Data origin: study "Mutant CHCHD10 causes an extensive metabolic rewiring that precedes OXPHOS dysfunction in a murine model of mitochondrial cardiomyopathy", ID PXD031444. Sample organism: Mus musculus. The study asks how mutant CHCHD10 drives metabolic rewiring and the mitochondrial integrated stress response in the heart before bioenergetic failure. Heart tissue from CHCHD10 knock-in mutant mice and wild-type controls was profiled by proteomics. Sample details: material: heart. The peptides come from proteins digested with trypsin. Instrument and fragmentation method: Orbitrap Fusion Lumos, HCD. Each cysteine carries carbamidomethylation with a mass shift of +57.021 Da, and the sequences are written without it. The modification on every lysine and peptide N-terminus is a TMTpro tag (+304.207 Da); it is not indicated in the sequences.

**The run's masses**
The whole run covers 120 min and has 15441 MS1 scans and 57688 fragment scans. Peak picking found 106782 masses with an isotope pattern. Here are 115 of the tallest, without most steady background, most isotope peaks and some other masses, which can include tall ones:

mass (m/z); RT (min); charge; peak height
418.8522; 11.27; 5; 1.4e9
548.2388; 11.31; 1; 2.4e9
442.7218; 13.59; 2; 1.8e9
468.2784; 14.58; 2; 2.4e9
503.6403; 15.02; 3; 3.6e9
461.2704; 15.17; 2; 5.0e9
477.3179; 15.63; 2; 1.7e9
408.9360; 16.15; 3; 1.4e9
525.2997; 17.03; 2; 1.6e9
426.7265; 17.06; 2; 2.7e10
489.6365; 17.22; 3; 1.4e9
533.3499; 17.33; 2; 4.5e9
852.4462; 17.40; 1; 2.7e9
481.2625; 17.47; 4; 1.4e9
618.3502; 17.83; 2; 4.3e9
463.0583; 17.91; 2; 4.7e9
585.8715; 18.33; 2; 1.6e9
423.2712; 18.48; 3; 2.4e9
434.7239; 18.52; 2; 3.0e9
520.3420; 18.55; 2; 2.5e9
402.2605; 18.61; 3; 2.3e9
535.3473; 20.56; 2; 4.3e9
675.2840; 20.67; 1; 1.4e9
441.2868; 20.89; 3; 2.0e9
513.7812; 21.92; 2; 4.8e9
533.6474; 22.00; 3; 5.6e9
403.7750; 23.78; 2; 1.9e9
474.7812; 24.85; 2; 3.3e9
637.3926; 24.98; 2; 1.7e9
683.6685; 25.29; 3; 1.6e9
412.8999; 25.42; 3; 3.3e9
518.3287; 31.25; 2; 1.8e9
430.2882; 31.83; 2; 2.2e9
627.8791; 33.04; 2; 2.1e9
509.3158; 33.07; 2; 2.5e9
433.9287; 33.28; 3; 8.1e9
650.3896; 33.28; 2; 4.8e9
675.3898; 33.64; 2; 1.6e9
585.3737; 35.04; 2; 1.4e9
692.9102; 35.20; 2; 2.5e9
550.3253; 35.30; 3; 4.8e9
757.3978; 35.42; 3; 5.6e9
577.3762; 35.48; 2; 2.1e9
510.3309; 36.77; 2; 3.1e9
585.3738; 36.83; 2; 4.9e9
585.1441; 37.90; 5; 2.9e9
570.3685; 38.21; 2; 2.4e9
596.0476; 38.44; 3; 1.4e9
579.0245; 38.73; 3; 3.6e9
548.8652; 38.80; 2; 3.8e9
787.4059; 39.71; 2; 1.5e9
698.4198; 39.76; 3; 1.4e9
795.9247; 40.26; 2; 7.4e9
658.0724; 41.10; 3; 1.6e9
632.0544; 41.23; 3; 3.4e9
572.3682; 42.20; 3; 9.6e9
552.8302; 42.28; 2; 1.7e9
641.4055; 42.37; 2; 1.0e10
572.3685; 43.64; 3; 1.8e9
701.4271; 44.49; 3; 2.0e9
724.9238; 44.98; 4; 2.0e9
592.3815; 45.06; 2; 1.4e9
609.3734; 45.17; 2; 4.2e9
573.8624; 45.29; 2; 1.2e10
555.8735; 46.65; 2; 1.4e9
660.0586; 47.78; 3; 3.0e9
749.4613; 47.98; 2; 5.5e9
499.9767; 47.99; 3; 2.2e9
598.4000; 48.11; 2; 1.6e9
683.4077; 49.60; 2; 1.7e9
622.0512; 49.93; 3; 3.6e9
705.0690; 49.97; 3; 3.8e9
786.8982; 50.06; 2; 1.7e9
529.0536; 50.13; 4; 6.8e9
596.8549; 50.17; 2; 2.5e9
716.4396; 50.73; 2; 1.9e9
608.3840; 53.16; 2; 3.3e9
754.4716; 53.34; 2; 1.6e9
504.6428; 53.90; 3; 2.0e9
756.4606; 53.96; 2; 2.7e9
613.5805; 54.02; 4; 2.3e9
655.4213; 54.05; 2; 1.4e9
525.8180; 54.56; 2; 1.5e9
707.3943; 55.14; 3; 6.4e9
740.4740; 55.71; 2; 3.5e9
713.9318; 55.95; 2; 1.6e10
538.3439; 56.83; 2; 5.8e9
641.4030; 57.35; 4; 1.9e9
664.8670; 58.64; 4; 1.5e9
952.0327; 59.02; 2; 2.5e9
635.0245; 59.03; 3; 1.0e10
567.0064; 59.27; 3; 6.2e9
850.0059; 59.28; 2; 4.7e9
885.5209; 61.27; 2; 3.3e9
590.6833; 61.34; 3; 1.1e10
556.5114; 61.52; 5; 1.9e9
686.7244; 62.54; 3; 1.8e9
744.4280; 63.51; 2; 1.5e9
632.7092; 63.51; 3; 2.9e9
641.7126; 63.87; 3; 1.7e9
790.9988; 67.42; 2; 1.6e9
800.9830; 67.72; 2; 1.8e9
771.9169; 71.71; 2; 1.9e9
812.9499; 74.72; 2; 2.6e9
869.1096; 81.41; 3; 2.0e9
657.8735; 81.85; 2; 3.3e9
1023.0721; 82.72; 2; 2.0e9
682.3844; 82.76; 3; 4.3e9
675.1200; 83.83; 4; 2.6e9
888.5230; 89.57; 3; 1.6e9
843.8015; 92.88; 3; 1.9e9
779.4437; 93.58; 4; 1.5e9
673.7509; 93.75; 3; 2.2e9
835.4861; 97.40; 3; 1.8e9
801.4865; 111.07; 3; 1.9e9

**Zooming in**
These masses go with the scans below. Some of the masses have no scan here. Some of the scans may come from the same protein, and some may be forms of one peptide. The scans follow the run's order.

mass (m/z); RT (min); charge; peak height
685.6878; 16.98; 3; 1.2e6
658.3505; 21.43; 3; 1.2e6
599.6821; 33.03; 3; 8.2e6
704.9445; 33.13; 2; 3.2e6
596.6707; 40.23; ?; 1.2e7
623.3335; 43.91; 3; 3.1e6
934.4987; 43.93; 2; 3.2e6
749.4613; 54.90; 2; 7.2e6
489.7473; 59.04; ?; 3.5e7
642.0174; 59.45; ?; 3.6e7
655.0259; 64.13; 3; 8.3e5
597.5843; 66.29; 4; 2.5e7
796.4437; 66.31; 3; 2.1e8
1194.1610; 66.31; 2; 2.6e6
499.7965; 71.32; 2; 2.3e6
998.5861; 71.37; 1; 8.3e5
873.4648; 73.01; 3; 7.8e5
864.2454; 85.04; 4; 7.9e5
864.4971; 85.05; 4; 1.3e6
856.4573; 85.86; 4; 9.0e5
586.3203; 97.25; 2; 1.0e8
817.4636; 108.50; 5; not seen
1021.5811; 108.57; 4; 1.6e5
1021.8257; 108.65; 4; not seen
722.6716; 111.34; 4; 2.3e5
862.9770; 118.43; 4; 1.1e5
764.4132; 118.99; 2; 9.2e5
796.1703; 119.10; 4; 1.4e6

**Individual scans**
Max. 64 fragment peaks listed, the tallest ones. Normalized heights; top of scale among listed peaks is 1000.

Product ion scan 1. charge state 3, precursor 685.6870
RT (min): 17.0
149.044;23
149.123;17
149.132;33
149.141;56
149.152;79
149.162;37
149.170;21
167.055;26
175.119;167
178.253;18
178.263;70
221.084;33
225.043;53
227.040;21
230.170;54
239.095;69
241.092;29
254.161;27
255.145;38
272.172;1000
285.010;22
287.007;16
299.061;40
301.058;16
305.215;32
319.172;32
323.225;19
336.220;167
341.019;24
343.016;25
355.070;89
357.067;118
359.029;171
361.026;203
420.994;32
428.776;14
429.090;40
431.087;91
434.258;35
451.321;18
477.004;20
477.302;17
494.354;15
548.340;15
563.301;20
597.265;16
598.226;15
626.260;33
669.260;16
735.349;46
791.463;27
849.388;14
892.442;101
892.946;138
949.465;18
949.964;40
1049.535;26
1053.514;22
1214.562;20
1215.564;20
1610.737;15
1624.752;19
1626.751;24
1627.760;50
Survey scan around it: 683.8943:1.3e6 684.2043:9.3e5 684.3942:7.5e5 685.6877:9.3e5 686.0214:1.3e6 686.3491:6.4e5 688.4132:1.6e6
Peptide candidates:
- EEGDNCQVKDPR | high, 99%
Source protein: Cation-independent mannose-6-phosphate receptor (Igf2r, Q07113)
Peak assignments:
y1: 175.119
y2: 272.172
b1: 434.258
b2: 563.301
b4: 735.349
b5: 849.388
b10^2: 892.442
y2-H2O: 254.161
y2-NH3: 255.145
tag ion: 305.215
b10^2+i: 892.946

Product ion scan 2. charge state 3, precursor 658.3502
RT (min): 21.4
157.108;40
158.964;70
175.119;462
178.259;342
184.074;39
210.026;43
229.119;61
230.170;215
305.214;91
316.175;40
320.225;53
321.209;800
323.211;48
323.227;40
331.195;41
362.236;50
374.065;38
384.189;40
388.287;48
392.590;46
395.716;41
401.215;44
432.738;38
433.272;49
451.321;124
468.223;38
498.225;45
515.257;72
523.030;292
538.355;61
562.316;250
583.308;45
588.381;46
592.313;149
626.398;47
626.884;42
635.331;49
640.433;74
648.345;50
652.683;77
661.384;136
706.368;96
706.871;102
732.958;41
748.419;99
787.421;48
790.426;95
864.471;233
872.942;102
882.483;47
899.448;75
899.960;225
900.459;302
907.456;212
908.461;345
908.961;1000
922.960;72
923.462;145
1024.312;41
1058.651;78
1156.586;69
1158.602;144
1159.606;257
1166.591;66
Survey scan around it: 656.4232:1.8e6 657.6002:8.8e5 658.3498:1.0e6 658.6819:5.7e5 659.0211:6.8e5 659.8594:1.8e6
Peptide candidates:
- GAEVESSQPLRNPQ[Deamidated]R | fairly high, 95%
Source protein: Cation-independent mannose-6-phosphate receptor (Igf2r, Q07113)
Peak assignments:
y1: 175.119
y3: 401.215
y4: 515.257
y10^2: 592.313
y12^2: 706.368
b1: 362.236
b2: 433.272
b3: 562.316
b4: 661.384
b5: 790.426
b14^2: 899.960
y1-H2O: 157.108
y3-NH3: 384.189
y4-NH3: 498.225
y7-NH3: 864.471
y7-NH3^2: 432.738
y10-NH3: 1166.591
y10-H2O^2: 583.308
tag ion: 305.214
y12^2+i: 706.871
b14^2+i: 900.459

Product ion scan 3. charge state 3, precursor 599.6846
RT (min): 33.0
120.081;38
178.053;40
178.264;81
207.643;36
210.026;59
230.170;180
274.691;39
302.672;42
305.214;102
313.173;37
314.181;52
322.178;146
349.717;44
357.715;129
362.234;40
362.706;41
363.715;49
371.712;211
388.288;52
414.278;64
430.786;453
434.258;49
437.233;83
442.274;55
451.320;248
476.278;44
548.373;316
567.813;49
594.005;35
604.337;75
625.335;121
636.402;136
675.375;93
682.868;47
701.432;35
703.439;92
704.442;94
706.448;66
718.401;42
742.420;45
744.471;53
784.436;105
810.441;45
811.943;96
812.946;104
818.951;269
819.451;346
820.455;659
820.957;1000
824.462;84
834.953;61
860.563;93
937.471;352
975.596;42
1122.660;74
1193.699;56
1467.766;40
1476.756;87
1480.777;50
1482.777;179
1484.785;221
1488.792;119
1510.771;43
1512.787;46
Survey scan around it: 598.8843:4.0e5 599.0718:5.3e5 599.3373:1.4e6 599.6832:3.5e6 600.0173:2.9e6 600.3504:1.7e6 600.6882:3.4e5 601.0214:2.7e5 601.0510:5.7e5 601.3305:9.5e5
Peptide candidates:
- GNQAFDVGRPK | fairly high, 90%
Source protein: Cation-independent mannose-6-phosphate receptor (Igf2r, Q07113)
Peak assignments:
y1: 451.320
y2: 548.373
y2^2: 274.691
y5: 860.563
y5^2: 430.786
y6: 975.596
y7: 1122.660
y8: 1193.699
y10^2: 718.401
b1: 362.234
b2: 476.278
b3: 604.337
b4: 675.375
b6: 937.471
b9^2: 625.335
y4-NH3: 744.471
parent-NH3^3: 594.005
Imm-F: 120.081
tag ion: 305.214

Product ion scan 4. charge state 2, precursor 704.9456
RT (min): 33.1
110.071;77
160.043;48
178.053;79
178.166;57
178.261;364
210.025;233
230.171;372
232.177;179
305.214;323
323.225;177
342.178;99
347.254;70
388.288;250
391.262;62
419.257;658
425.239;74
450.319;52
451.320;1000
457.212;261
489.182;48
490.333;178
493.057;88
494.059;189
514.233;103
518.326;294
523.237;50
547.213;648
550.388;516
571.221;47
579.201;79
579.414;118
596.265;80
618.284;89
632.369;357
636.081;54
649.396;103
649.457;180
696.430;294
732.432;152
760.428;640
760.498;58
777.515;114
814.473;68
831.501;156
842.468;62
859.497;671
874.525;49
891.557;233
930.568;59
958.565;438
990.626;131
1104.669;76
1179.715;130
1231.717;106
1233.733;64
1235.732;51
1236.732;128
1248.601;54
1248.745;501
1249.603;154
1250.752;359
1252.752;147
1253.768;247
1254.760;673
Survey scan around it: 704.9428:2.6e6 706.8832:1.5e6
Peptide candidates:
- NVNQVVK | high, 99%
Source protein: Trafficking kinesin-binding protein 1 (Trak1, Q6PD31)
Peak assignments:
y1: 451.320
y2: 550.388
y3: 649.457
y4: 777.515
y5: 891.557
y6: 990.626
b1: 419.257
b2: 518.326
b3: 632.369
b4: 760.428
b5: 859.497
b6: 958.565
y5-NH3: 874.525
b5-NH3: 842.468
a1: 391.262
a2: 490.333
a4: 732.432
a5: 831.501
a6: 930.568
parent-NH3^2: 696.430
int(VNQ): 342.178
tag ion: 305.214

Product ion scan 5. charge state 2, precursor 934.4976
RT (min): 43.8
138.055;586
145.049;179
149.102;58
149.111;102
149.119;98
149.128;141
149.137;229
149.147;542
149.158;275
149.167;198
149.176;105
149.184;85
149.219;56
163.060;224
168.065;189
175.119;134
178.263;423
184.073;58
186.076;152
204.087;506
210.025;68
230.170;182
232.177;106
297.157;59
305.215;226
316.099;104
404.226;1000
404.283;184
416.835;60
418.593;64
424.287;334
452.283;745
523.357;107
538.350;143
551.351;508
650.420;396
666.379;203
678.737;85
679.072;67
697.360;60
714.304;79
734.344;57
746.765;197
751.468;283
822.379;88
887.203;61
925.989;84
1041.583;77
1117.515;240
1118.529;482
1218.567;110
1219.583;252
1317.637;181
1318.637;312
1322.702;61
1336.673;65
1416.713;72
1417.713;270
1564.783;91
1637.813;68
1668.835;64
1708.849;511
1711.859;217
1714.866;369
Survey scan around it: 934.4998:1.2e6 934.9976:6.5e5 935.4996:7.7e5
Peptide candidates:
- FVVTPAQSGTGDAGTR | fairly high, 90%
Source protein: Amino acid permease/ SLC12A domain-containing protein (Q8C6Y2)
Peak assignments:
y1: 175.119
y4: 404.226
y8: 734.344
y12: 1117.515
y13: 1218.567
y14: 1317.637
y15: 1416.713
b1: 452.283
b2: 551.351
b3: 650.420
b4: 751.468
a1: 424.287
a2: 523.357
parent-NH3^2: 925.989
int(PAQ): 297.157
tag ion: 305.215

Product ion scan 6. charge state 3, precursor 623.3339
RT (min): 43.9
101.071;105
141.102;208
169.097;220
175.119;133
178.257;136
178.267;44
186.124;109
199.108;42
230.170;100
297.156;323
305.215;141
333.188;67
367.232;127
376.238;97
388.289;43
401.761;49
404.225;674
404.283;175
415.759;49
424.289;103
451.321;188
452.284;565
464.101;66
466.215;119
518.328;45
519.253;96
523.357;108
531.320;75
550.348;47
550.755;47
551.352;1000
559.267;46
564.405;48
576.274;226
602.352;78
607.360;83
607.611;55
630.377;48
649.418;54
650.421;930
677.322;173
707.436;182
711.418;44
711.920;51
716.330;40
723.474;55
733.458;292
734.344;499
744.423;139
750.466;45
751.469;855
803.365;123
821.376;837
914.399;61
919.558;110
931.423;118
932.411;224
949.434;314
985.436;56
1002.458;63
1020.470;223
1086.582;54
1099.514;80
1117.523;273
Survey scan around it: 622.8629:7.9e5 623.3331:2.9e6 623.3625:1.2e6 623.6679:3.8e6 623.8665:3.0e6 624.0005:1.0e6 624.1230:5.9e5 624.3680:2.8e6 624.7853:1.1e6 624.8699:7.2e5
Same neutral mass as scan 5, at another charge and at about the same time. Shared peaks include scan 5's b1, b2, b3, b4, y1, y4, y8 and y12.
Peptide candidates:
- FVVTPAQSGTGDAGTR | high, 99%
Source protein: Amino acid permease/ SLC12A domain-containing protein (Q8C6Y2)
Peak assignments:
y1: 175.119
y3: 333.188
y4: 404.225
y5: 519.253
y6: 576.274
y7: 677.322
y8: 734.344
y9: 821.376
y10: 949.434
y11: 1020.470
y12: 1117.523
y12^2: 559.267
b1: 452.284
b2: 551.352
b3: 650.421
b4: 751.469
b6: 919.558
y8-H2O: 716.330
y9-H2O: 803.365
y10-H2O: 931.423
y10-NH3: 932.411
y10-H2O^2: 466.215
y11-H2O: 1002.458
y12-H2O: 1099.514
y12-NH3^2: 550.755
b4-H2O: 733.458
a1: 424.289
a2: 523.357
a4: 723.474
int(PA-CO): 141.102
int(PA): 169.097
int(TP): 199.108
int(PAQ): 297.156
Imm-Q: 101.071
tag ion: 305.215

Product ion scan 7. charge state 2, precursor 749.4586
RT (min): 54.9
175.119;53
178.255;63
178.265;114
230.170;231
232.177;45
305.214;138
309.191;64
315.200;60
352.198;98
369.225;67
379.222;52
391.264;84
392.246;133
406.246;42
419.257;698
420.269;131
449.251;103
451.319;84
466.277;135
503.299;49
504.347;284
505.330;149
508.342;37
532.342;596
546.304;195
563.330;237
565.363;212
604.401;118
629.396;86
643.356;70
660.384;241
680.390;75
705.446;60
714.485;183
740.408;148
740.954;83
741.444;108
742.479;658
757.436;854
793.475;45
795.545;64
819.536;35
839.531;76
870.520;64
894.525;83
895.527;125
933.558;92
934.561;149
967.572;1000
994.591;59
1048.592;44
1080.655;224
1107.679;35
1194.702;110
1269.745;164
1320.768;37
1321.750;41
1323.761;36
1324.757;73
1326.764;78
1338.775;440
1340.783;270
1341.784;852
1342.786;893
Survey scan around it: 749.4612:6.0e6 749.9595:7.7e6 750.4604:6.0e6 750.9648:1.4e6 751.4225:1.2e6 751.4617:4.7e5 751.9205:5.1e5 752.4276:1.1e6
Peptide candidates:
- SLVTLDGGK | fairly high, 90%
Source protein: Fatty acid-binding protein, heart (Fabp3, P11404)
Peak assignments:
y1: 451.319
y2: 508.342
y3: 565.363
y4: 680.390
y5: 793.475
y6: 894.525
b1: 392.246
b2: 505.330
b3: 604.401
b4: 705.446
b6: 933.558
parent-NH3^2: 740.954
tag ion: 305.214
Likely also present: NLPLPPPPPPR (2+, m/z 749.96): y1 175.119, y3 369.225, y4 466.277, b2 532.342, y5 563.330, b3 629.396, y6 660.384, b4 742.479, y7 757.436, b5 839.531, y8 870.520, y9 967.572, y10 1080.655

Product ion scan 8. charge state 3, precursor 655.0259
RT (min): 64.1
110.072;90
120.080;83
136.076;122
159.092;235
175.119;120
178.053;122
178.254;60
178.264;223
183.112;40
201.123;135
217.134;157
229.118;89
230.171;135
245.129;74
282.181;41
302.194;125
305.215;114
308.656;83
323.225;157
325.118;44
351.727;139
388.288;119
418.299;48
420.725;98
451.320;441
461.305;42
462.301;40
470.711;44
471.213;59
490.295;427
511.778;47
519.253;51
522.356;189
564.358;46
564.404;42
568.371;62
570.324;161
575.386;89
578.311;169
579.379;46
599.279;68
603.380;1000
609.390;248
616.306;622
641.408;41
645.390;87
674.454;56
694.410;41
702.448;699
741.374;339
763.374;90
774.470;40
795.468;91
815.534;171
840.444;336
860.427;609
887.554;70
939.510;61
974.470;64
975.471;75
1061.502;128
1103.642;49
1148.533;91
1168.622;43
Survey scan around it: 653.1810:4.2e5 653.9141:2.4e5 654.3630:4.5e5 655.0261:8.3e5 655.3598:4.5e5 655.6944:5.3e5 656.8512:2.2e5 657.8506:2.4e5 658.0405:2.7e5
Peptide candidates:
- GQLVLSSNPFPGASER | high, 99%
Source protein: m7GpppN-mRNA hydrolase NUDT17 (Nudt17, Q9CWD3)
Peak assignments:
y1: 175.119
y5: 519.253
y6: 616.306
y6^2: 308.656
y7: 763.374
y8: 860.427
y9: 974.470
y10: 1061.502
y11: 1148.533
b2: 490.295
b3: 603.380
b4: 702.448
b5: 815.534
b8: 1103.642
y6-NH3: 599.279
a2: 462.301
a3: 575.386
a4: 674.454
int(LS-H2O): 183.112
int(LS): 201.123
int(PF-CO): 217.134
int(PF): 245.129
Imm-F: 120.080
tag ion: 305.215
y9+i: 975.471
Likely also present: SADYVVTGAWSAK (3+, m/z 655.03): y1 451.320, y2 522.356, b3 578.311, y3 609.390, b4 741.374, y4 795.468, b5 840.444, b6 939.510, b9 1168.622

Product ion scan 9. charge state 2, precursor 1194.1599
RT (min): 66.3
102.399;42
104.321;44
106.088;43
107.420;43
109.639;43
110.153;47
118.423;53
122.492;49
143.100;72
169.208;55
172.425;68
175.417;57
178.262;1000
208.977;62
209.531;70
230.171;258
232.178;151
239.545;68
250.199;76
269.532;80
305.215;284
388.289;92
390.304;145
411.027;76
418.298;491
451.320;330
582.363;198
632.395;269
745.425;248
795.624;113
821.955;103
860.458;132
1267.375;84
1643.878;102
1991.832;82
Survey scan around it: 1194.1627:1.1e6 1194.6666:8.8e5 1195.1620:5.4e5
Peptide candidates:
- LVDSKNFDDYMK | high, 99%
Source protein: Fatty acid-binding protein, heart (Fabp3, P11404)
Peak assignments:
y1: 451.320
y2: 582.363
y3: 745.425
y4: 860.458
b1: 418.298
b3: 632.395
b9^2: 821.955
a1: 390.304
tag ion: 305.215

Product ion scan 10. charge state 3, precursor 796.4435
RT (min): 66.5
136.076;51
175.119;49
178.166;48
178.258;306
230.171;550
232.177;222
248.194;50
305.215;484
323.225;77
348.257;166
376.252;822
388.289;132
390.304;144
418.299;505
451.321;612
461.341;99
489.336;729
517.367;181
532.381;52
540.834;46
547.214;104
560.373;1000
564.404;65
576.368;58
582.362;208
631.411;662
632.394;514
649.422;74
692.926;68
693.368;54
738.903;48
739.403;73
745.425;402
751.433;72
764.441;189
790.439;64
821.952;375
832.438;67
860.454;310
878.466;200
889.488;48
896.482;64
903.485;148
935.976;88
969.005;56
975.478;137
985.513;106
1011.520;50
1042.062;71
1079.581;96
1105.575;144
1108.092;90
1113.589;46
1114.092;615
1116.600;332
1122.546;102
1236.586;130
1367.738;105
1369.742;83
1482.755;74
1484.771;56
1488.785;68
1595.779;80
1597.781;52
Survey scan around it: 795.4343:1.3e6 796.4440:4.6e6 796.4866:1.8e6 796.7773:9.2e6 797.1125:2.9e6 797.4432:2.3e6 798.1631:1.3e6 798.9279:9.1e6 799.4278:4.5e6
The same neutral mass as scan 9, in a different charge state and at about the same time. Recurring here: scan 9's b1, b3, b9^2, y1, y2, y3 and y4.
Peptide candidates:
- LVDSKNFDDYMK | high, 99%
Source protein: Fatty acid-binding protein, heart (Fabp3, P11404)
Peak assignments:
y1: 451.321
y2: 582.362
y3: 745.425
y4: 860.454
y5: 975.478
y6: 1122.546
y7: 1236.586
y9^2: 878.466
y10^2: 935.976
y11^2: 985.513
b1: 418.299
b2: 517.367
b3: 632.394
b5^2: 576.368
b8^2: 764.441
b9^2: 821.952
b10^2: 903.485
b11^2: 969.005
a1: 390.304
parent-H2O^3: 790.439
Imm-Y: 136.076
tag ion: 305.215

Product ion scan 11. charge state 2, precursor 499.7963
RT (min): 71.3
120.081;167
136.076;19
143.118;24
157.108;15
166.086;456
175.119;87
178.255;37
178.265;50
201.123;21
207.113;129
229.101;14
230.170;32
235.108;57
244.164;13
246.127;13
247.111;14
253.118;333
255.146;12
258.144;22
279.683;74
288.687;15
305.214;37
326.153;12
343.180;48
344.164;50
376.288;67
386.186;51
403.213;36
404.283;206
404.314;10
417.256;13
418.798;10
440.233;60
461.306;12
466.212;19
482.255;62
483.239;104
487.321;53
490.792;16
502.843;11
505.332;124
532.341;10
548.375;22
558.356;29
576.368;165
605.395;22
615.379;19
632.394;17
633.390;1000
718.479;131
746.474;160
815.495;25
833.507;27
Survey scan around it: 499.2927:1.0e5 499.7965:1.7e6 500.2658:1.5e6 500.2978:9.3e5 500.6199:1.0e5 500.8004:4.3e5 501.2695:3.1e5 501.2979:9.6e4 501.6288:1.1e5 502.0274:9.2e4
Peptide candidates:
- VTAGISF | high, 99%
Source protein: Serine protease HTRA2, mitochondrial (Htra2, Q9JIY5) (or a close relative)
Peak assignments:
y1: 166.086
y2: 253.118
b1: 404.283
b2: 505.332
b3: 576.368
b4: 633.390
b5: 746.474
b6: 833.507
y2-H2O: 235.108
b2-H2O: 487.321
b3-H2O: 558.356
b4-H2O: 615.379
b6-H2O: 815.495
a1: 376.288
a3: 548.375
a4: 605.395
a5: 718.479
parent-H2O^2: 490.792
int(IS): 201.123
int(GIS): 258.144
Imm-F: 120.081
tag ion: 305.214

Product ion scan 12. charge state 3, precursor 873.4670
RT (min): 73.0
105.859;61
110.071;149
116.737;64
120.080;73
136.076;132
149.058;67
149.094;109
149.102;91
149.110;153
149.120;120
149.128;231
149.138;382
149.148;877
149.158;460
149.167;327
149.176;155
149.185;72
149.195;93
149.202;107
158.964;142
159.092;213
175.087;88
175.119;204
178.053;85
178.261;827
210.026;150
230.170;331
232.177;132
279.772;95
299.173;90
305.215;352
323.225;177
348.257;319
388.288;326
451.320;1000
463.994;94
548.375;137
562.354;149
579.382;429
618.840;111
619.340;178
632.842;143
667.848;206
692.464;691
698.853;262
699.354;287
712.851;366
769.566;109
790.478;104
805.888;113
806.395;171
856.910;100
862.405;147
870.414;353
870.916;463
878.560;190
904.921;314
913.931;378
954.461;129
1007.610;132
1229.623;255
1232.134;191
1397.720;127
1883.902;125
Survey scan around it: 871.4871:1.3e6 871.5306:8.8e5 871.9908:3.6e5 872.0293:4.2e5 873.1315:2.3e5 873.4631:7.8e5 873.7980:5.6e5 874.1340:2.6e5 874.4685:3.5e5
Peptide candidates:
- SRLETMNQCWESVLQK selected as M+1 | high, 99%
Source protein: Microtubule-actin cross-linking factor 1, isoforms 1/2/3/4 (Macf1, Q9QXZ0)
Peak assignments:
y1: 451.320
y2: 579.382
y3: 692.464
y5: 878.560
y6: 1007.610
b4: 790.478
b8^2: 632.842
b9^2: 712.851
b10^2: 805.888
b11^2: 870.414
b12^2: 913.931
y2-NH3: 562.354
b12-H2O^2: 904.921
b13-H2O^2: 954.461
Imm-W: 159.092
tag ion: 305.215
b10^2+i: 806.395
b11^2+i: 870.916

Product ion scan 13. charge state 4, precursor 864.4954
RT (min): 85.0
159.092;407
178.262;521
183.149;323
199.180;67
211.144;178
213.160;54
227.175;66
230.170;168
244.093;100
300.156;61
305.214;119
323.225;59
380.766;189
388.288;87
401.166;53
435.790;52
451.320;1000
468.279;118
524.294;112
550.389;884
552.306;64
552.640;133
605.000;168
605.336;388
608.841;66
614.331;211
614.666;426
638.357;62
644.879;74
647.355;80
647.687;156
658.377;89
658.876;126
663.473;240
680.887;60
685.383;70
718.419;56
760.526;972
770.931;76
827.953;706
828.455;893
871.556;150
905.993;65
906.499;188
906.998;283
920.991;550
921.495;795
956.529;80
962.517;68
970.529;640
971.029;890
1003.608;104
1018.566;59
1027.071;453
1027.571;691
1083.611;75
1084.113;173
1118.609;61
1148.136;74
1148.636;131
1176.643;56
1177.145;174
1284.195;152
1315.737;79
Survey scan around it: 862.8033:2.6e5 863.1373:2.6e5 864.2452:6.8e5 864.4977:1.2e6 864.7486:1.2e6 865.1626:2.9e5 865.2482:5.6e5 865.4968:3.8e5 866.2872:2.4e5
Peptide candidates:
- YHIEVNRVPAGNWVLIEGVDQPIVK selected as M+1 | high, 98%
Source protein: 116 kDa U5 small nuclear ribonucleoprotein component (Eftud2, O08810)
Peak assignments:
y1: 451.320
y2: 550.389
y3: 663.473
y4: 760.526
y4^2: 380.766
y6: 1003.608
y9^2: 644.879
b1: 468.279
b2: 605.336
b3: 718.419
b7^2: 608.841
b8: 1315.737
b8^2: 658.377
b11^2: 770.931
b12^2: 827.953
b12^3: 552.306
b13^2: 920.991
b13^3: 614.331
b14^2: 970.529
b14^3: 647.355
b15^2: 1027.071
b16^2: 1083.611
b17^2: 1148.136
b18^2: 1176.643
y5-NH3: 871.556
int(PI-CO): 183.149
int(LI-CO): 199.180
int(PI): 211.144
int(VL): 213.160
int(LI): 227.175
int(DQ): 244.093
int(IEG): 300.156
int(EGVD): 401.166
Imm-W: 159.092
tag ion: 305.214
b12^3+i: 552.640
b13^3+i: 614.666
b14^3+i: 647.687
b8^2+i: 658.876
b12^2+i: 828.455
b13^2+i: 921.495
b14^2+i: 971.029
b15^2+i: 1027.571
b16^2+i: 1084.113
b17^2+i: 1148.636
b18^2+i: 1177.145

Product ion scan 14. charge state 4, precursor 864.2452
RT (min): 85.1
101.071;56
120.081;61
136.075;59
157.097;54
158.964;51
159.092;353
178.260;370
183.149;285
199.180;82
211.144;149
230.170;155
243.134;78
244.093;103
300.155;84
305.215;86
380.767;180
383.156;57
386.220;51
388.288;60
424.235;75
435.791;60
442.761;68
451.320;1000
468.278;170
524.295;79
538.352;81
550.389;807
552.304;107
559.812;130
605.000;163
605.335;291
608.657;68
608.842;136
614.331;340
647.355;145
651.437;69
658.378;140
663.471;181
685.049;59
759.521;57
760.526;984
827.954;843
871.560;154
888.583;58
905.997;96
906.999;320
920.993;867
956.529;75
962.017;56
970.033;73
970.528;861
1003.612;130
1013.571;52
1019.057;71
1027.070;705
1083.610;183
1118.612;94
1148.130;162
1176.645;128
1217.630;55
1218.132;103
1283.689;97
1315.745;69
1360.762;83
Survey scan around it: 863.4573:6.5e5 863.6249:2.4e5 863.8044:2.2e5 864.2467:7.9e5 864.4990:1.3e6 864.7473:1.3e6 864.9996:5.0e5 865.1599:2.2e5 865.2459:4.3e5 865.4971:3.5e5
Peptide candidates:
- YHIEVNRVPAGNWVLIEGVDQPIVK | high, 99%
Source protein: 116 kDa U5 small nuclear ribonucleoprotein component (Eftud2, O08810)
Peak assignments:
y1: 451.320
y2: 550.389
y3: 663.471
y4: 760.526
y4^2: 380.767
y5: 888.583
y6: 1003.612
b1: 468.278
b2: 605.335
b4^2: 424.235
b7^2: 608.842
b8: 1315.745
b8^2: 658.378
b12^2: 827.954
b12^3: 552.304
b13^2: 920.993
b13^3: 614.331
b14^2: 970.528
b14^3: 647.355
b15^2: 1027.070
b15^3: 685.049
b16^2: 1083.610
b17^2: 1148.130
b18^2: 1176.645
b20^2: 1283.689
y5-NH3: 871.560
b14-NH3^2: 962.017
int(GV): 157.097
int(PI-CO): 183.149
int(PI): 211.144
int(IE): 243.134
int(DQ): 244.093
int(IEG): 300.155
Imm-Q: 101.071
Imm-Y: 136.075
Imm-W: 159.092
tag ion: 305.215

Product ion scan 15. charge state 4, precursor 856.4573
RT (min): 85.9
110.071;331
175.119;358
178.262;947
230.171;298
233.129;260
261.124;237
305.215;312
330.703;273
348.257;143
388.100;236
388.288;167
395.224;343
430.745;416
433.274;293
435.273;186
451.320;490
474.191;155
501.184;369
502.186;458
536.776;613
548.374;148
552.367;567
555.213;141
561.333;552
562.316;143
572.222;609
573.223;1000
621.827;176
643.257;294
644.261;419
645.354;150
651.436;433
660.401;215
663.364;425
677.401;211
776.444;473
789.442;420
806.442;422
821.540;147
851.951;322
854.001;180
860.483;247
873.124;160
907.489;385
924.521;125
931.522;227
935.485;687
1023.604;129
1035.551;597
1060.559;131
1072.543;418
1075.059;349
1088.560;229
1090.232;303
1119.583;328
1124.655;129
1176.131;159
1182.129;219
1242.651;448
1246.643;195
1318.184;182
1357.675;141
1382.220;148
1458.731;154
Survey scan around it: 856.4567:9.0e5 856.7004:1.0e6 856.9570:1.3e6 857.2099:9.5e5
Peptide candidates:
- QQVEAAETIKEETDGLHEELEFIR | high, 99%
Source protein: Microtubule-actin cross-linking factor 1, isoforms 1/2/3/4 (Macf1, Q9QXZ0)
Peak assignments:
y1: 175.119
y3: 435.273
y5: 677.401
y6: 806.442
y7: 935.485
y8: 1072.543
y8^2: 536.776
y10: 1242.651
y10^2: 621.827
y11: 1357.675
y12: 1458.731
y15^2: 1075.059
y17^2: 1182.129
y18^2: 1246.643
b1: 433.274
b2: 561.333
b3: 660.401
b4: 789.442
b5: 860.483
b6: 931.522
b7: 1060.559
b10^2: 854.001
b15^2: 1119.583
b16^2: 1176.131
b18^3: 873.124
parent-H2O^4: 851.951
Imm-H: 110.071
tag ion: 305.215

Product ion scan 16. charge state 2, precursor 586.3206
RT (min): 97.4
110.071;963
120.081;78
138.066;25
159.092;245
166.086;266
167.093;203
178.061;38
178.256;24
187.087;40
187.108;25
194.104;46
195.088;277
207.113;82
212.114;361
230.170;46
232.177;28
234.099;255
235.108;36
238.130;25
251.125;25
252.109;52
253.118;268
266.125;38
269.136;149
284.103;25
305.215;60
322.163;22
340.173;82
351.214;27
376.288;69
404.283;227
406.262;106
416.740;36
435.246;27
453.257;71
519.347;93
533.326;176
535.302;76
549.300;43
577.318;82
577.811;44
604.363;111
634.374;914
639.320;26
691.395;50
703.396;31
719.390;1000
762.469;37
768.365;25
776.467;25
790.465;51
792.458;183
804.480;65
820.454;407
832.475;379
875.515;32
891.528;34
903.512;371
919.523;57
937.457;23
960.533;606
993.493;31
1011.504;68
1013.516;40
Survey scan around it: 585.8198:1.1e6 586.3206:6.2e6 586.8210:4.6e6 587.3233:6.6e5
Peptide candidates: no confident match

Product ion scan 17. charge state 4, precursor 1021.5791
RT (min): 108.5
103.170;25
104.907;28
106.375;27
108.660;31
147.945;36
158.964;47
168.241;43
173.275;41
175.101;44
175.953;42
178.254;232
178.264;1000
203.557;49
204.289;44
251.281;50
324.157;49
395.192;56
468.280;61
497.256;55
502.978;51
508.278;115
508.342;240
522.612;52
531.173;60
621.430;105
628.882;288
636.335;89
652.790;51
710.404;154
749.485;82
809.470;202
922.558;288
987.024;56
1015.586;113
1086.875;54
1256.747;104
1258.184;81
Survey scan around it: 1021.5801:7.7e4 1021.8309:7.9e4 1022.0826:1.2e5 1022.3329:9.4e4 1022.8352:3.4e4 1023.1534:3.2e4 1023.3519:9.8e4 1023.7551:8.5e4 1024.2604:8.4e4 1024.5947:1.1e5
Peptide candidates:
- YLEVIPFSDIKDEAGNNVLTPPEAIQLGK | fairly high, 90%
Source protein: Microtubule-actin cross-linking factor 1, isoforms 1/2/3/4 (Macf1, Q9QXZ0)
Peak assignments:
y2: 508.342
y3: 621.430
y4: 749.485
y9: 1256.747
y9^2: 628.882
b1: 468.280
b3: 710.404
b4: 809.470
b5: 922.558
int(PPE): 324.157
int(PPEA): 395.192
int(PPEAI): 508.278
int(PPEAIQ): 636.335

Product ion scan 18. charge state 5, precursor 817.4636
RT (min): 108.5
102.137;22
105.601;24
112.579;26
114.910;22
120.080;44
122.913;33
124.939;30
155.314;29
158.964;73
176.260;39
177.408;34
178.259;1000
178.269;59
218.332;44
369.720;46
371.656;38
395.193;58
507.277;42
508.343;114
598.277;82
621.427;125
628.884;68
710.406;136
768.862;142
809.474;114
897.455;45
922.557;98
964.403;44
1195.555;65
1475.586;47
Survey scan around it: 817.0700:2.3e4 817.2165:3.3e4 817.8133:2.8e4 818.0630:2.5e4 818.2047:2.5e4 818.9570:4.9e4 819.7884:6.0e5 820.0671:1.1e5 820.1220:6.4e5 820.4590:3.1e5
The same neutral mass as scan 17, at another charge and at about the same time. Shared peaks include that scan's b3, b4, b5, y2, y3 and y9^2.
Peptide candidates:
- YLEVIPFSDIKDEAGNNVLTPPEAIQLGK | low, 60%
- something unlisted | low, 40%
Source protein: Microtubule-actin cross-linking factor 1, isoforms 1/2/3/4 (Macf1, Q9QXZ0), if the peptide is right
Peak assignments:
y2: 508.343
y3: 621.427
y9^2: 628.884
b3: 710.406
b4: 809.474
b5: 922.557
int(PPEA): 395.193
Imm-F: 120.080

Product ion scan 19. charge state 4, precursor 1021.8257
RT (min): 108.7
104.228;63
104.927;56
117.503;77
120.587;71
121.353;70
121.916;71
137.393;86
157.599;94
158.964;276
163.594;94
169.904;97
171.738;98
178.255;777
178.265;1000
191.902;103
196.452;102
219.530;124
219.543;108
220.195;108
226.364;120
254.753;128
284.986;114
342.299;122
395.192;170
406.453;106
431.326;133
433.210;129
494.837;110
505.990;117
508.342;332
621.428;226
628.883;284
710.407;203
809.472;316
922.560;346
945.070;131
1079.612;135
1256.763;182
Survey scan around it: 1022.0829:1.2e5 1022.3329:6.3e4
Peptide candidates:
- YLEVIPFSDIKDEAGNN[Deamidated]VLTPPEAIQLGK | very low, 30%
- YLEVIPFSDIKDEAGN[Deamidated]NVLTPPEAIQLGK | very low, 30%
- YLEVIPFSDIKDEAGNNVLTPPEAIQLGK selected as M+1 | very low, 30%
Source protein: Microtubule-actin cross-linking factor 1, isoforms 1/2/3/4 (Macf1, Q9QXZ0)
Peak assignments, taking the likeliest candidate:
y2: 508.342
y3: 621.428
y9: 1256.763
y9^2: 628.883
b3: 710.407
b4: 809.472
b5: 922.560
b13^2: 1079.612
int(PPEA): 395.192

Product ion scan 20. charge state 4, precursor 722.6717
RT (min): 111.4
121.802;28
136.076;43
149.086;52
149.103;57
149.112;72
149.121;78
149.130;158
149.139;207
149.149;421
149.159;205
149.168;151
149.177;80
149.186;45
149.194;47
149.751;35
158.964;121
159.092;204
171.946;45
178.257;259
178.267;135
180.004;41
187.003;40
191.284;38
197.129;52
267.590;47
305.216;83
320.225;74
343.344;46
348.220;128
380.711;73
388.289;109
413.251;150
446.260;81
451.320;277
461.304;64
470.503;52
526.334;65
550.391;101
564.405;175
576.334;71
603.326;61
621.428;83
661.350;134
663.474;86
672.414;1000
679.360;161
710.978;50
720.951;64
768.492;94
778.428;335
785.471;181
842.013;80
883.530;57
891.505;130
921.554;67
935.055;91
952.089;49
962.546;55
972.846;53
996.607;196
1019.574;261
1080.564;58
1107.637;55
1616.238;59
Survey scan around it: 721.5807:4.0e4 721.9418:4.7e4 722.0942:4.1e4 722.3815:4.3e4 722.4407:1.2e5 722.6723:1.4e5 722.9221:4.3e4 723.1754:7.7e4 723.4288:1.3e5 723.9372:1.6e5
Peptide candidates:
- EASSVLQWLESKEEVLK | high, 99%
Source protein: Microtubule-actin cross-linking factor 1, isoforms 1/2/3/4 (Macf1, Q9QXZ0)
Peak assignments:
y1: 451.320
y2: 564.405
y3: 663.474
y5: 921.554
y7^2: 720.951
y8^2: 785.471
y9^2: 842.013
y10^2: 935.055
b4: 679.360
b5: 778.428
b6: 891.505
b7: 1019.574
b4-H2O: 661.350
Imm-W: 159.092
tag ion: 305.216

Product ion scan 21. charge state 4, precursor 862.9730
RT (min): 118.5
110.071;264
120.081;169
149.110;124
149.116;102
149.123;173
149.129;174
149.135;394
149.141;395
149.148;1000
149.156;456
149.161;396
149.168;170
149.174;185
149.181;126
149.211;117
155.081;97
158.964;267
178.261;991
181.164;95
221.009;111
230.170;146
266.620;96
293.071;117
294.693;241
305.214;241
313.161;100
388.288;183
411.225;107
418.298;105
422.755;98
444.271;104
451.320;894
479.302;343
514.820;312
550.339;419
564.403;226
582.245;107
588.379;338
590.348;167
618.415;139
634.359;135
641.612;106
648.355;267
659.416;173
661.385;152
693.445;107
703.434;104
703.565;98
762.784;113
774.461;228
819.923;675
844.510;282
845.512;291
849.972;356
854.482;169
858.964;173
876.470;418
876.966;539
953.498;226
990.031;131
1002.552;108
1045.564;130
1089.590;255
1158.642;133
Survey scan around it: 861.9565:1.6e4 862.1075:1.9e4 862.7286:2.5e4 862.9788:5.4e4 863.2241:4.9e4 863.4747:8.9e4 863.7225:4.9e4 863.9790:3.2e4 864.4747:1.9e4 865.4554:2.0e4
Peptide candidates:
- LISPELAAMIQVDPLAEQGGTGVCELK selected as M+1 | low, 40%
- LISPELAAMIQ[Deamidated]VDPLAEQGGTGVCELK | very low, 10%
- LISPELAAMIQVDPLAEQ[Deamidated]GGTGVCELK | very low, 10%
- something unlisted | low, 40%
Source protein: Microtubule-actin cross-linking factor 1, isoforms 1/2/3/4 (Macf1, Q9QXZ0), if the peptide is right
Peak assignments, taking the likeliest candidate:
y1: 451.320
y2: 564.403
y3: 693.445
b1: 418.298
b3: 618.415
b5: 844.510
tag ion: 305.214
b5+i: 845.512

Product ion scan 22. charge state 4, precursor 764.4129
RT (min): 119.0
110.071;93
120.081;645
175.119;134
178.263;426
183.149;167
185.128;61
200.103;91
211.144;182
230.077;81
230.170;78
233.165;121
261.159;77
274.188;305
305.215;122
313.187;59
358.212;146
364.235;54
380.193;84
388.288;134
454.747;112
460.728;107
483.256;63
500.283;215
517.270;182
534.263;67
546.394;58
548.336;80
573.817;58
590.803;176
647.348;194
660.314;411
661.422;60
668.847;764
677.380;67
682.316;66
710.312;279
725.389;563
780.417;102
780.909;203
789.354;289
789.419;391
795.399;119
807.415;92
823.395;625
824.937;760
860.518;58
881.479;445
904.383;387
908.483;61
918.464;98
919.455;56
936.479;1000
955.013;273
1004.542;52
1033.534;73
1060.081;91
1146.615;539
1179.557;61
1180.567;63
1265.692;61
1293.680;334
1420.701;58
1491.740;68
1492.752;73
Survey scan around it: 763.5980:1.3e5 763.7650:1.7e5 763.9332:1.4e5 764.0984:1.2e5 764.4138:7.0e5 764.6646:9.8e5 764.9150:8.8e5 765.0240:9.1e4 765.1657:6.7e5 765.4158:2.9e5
Peptide candidates: unknown

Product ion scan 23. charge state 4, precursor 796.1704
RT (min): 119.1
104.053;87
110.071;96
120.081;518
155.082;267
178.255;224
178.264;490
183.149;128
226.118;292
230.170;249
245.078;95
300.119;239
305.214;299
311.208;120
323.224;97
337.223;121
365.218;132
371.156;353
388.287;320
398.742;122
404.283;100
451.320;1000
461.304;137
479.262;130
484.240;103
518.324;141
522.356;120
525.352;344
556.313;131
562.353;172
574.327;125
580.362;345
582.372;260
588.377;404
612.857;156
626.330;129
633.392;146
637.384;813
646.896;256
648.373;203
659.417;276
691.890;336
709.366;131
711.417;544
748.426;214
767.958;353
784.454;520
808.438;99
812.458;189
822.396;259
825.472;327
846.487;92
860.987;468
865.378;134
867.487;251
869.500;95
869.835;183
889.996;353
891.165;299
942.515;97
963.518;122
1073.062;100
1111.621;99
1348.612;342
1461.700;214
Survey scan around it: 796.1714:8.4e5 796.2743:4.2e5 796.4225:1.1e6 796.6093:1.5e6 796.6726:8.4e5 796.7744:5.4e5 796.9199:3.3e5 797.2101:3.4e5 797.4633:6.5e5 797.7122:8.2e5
Peptide candidates: unknown

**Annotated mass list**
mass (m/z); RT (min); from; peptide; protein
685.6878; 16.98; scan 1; EEGDNCQVKDPR; Igf2r
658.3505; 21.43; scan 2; GAEVESSQPLRNPQ[Deamidated]R; Igf2r
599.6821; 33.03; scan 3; GNQAFDVGRPK; Igf2r
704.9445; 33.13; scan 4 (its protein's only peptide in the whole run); NVNQVVK; Trak1 (rests on one peptide)
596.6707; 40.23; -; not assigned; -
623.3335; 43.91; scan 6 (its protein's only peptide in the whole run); FVVTPAQSGTGDAGTR; Amino acid permease/ SLC12A domain-containing protein (Q8C6Y2) (rests on one peptide)
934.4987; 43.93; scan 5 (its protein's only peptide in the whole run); FVVTPAQSGTGDAGTR; Amino acid permease/ SLC12A domain-containing protein (Q8C6Y2) (rests on one peptide)
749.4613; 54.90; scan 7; SLVTLDGGK; Fabp3
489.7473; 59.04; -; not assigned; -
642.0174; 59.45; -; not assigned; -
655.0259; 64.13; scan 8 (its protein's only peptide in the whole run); GQLVLSSNPFPGASER; Nudt17 (rests on one peptide)
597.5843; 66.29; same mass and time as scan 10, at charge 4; LVDSKNFDDYMK; Fabp3
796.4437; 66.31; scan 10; LVDSKNFDDYMK; Fabp3
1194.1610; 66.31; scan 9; LVDSKNFDDYMK; Fabp3
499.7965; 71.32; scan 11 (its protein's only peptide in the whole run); VTAGISF; Htra2 (or a close relative) (rests on one peptide)
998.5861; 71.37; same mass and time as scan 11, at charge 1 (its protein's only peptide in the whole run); VTAGISF; Htra2 (or a close relative) (rests on one peptide)
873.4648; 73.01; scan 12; SRLETMNQCWESVLQK selected as M+1; Macf1
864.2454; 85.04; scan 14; YHIEVNRVPAGNWVLIEGVDQPIVK; Eftud2
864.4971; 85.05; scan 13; YHIEVNRVPAGNWVLIEGVDQPIVK selected as M+1; Eftud2
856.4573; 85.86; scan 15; QQVEAAETIKEETDGLHEELEFIR; Macf1
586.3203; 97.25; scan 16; not assigned; -
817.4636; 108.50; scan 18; YLEVIPFSDIKDEAGNNVLTPPEAIQLGK (uncertain); Macf1, if the peptide is right
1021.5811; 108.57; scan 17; YLEVIPFSDIKDEAGNNVLTPPEAIQLGK; Macf1
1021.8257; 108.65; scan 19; YLEVIPFSDIKDEAGNN[Deamidated]VLTPPEAIQLGK (uncertain); Macf1
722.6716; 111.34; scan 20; EASSVLQWLESKEEVLK; Macf1
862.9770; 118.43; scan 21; LISPELAAMIQVDPLAEQGGTGVCELK selected as M+1 (only a guess); Macf1, if the peptide is right
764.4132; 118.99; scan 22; not assigned; -
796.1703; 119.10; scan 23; not assigned; -

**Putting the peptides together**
- Scans 1, 2 and 3: 3 peptides of Cation-independent mannose-6-phosphate receptor (Igf2r, Q07113). These scans cover residues 234-244, 1215-1226 and 2418-2432 of its 2483 residues.
- Scans 7, 9 and 10: 2 peptides of Fatty acid-binding protein, heart (Fabp3, P11404). These scans cover residues 11-22 and 83-91 of its 133 residues.
- Scans 12, 15, 17, 19 and 20: 4 peptides of Microtubule-actin cross-linking factor 1, isoforms 1/2/3/4 (Macf1, Q9QXZ0). These scans cover residues 2636-2664, 4435-4451, 5998-6021 and 6260-6275 of its 7354 residues. Scans 18 and 21 may belong here too.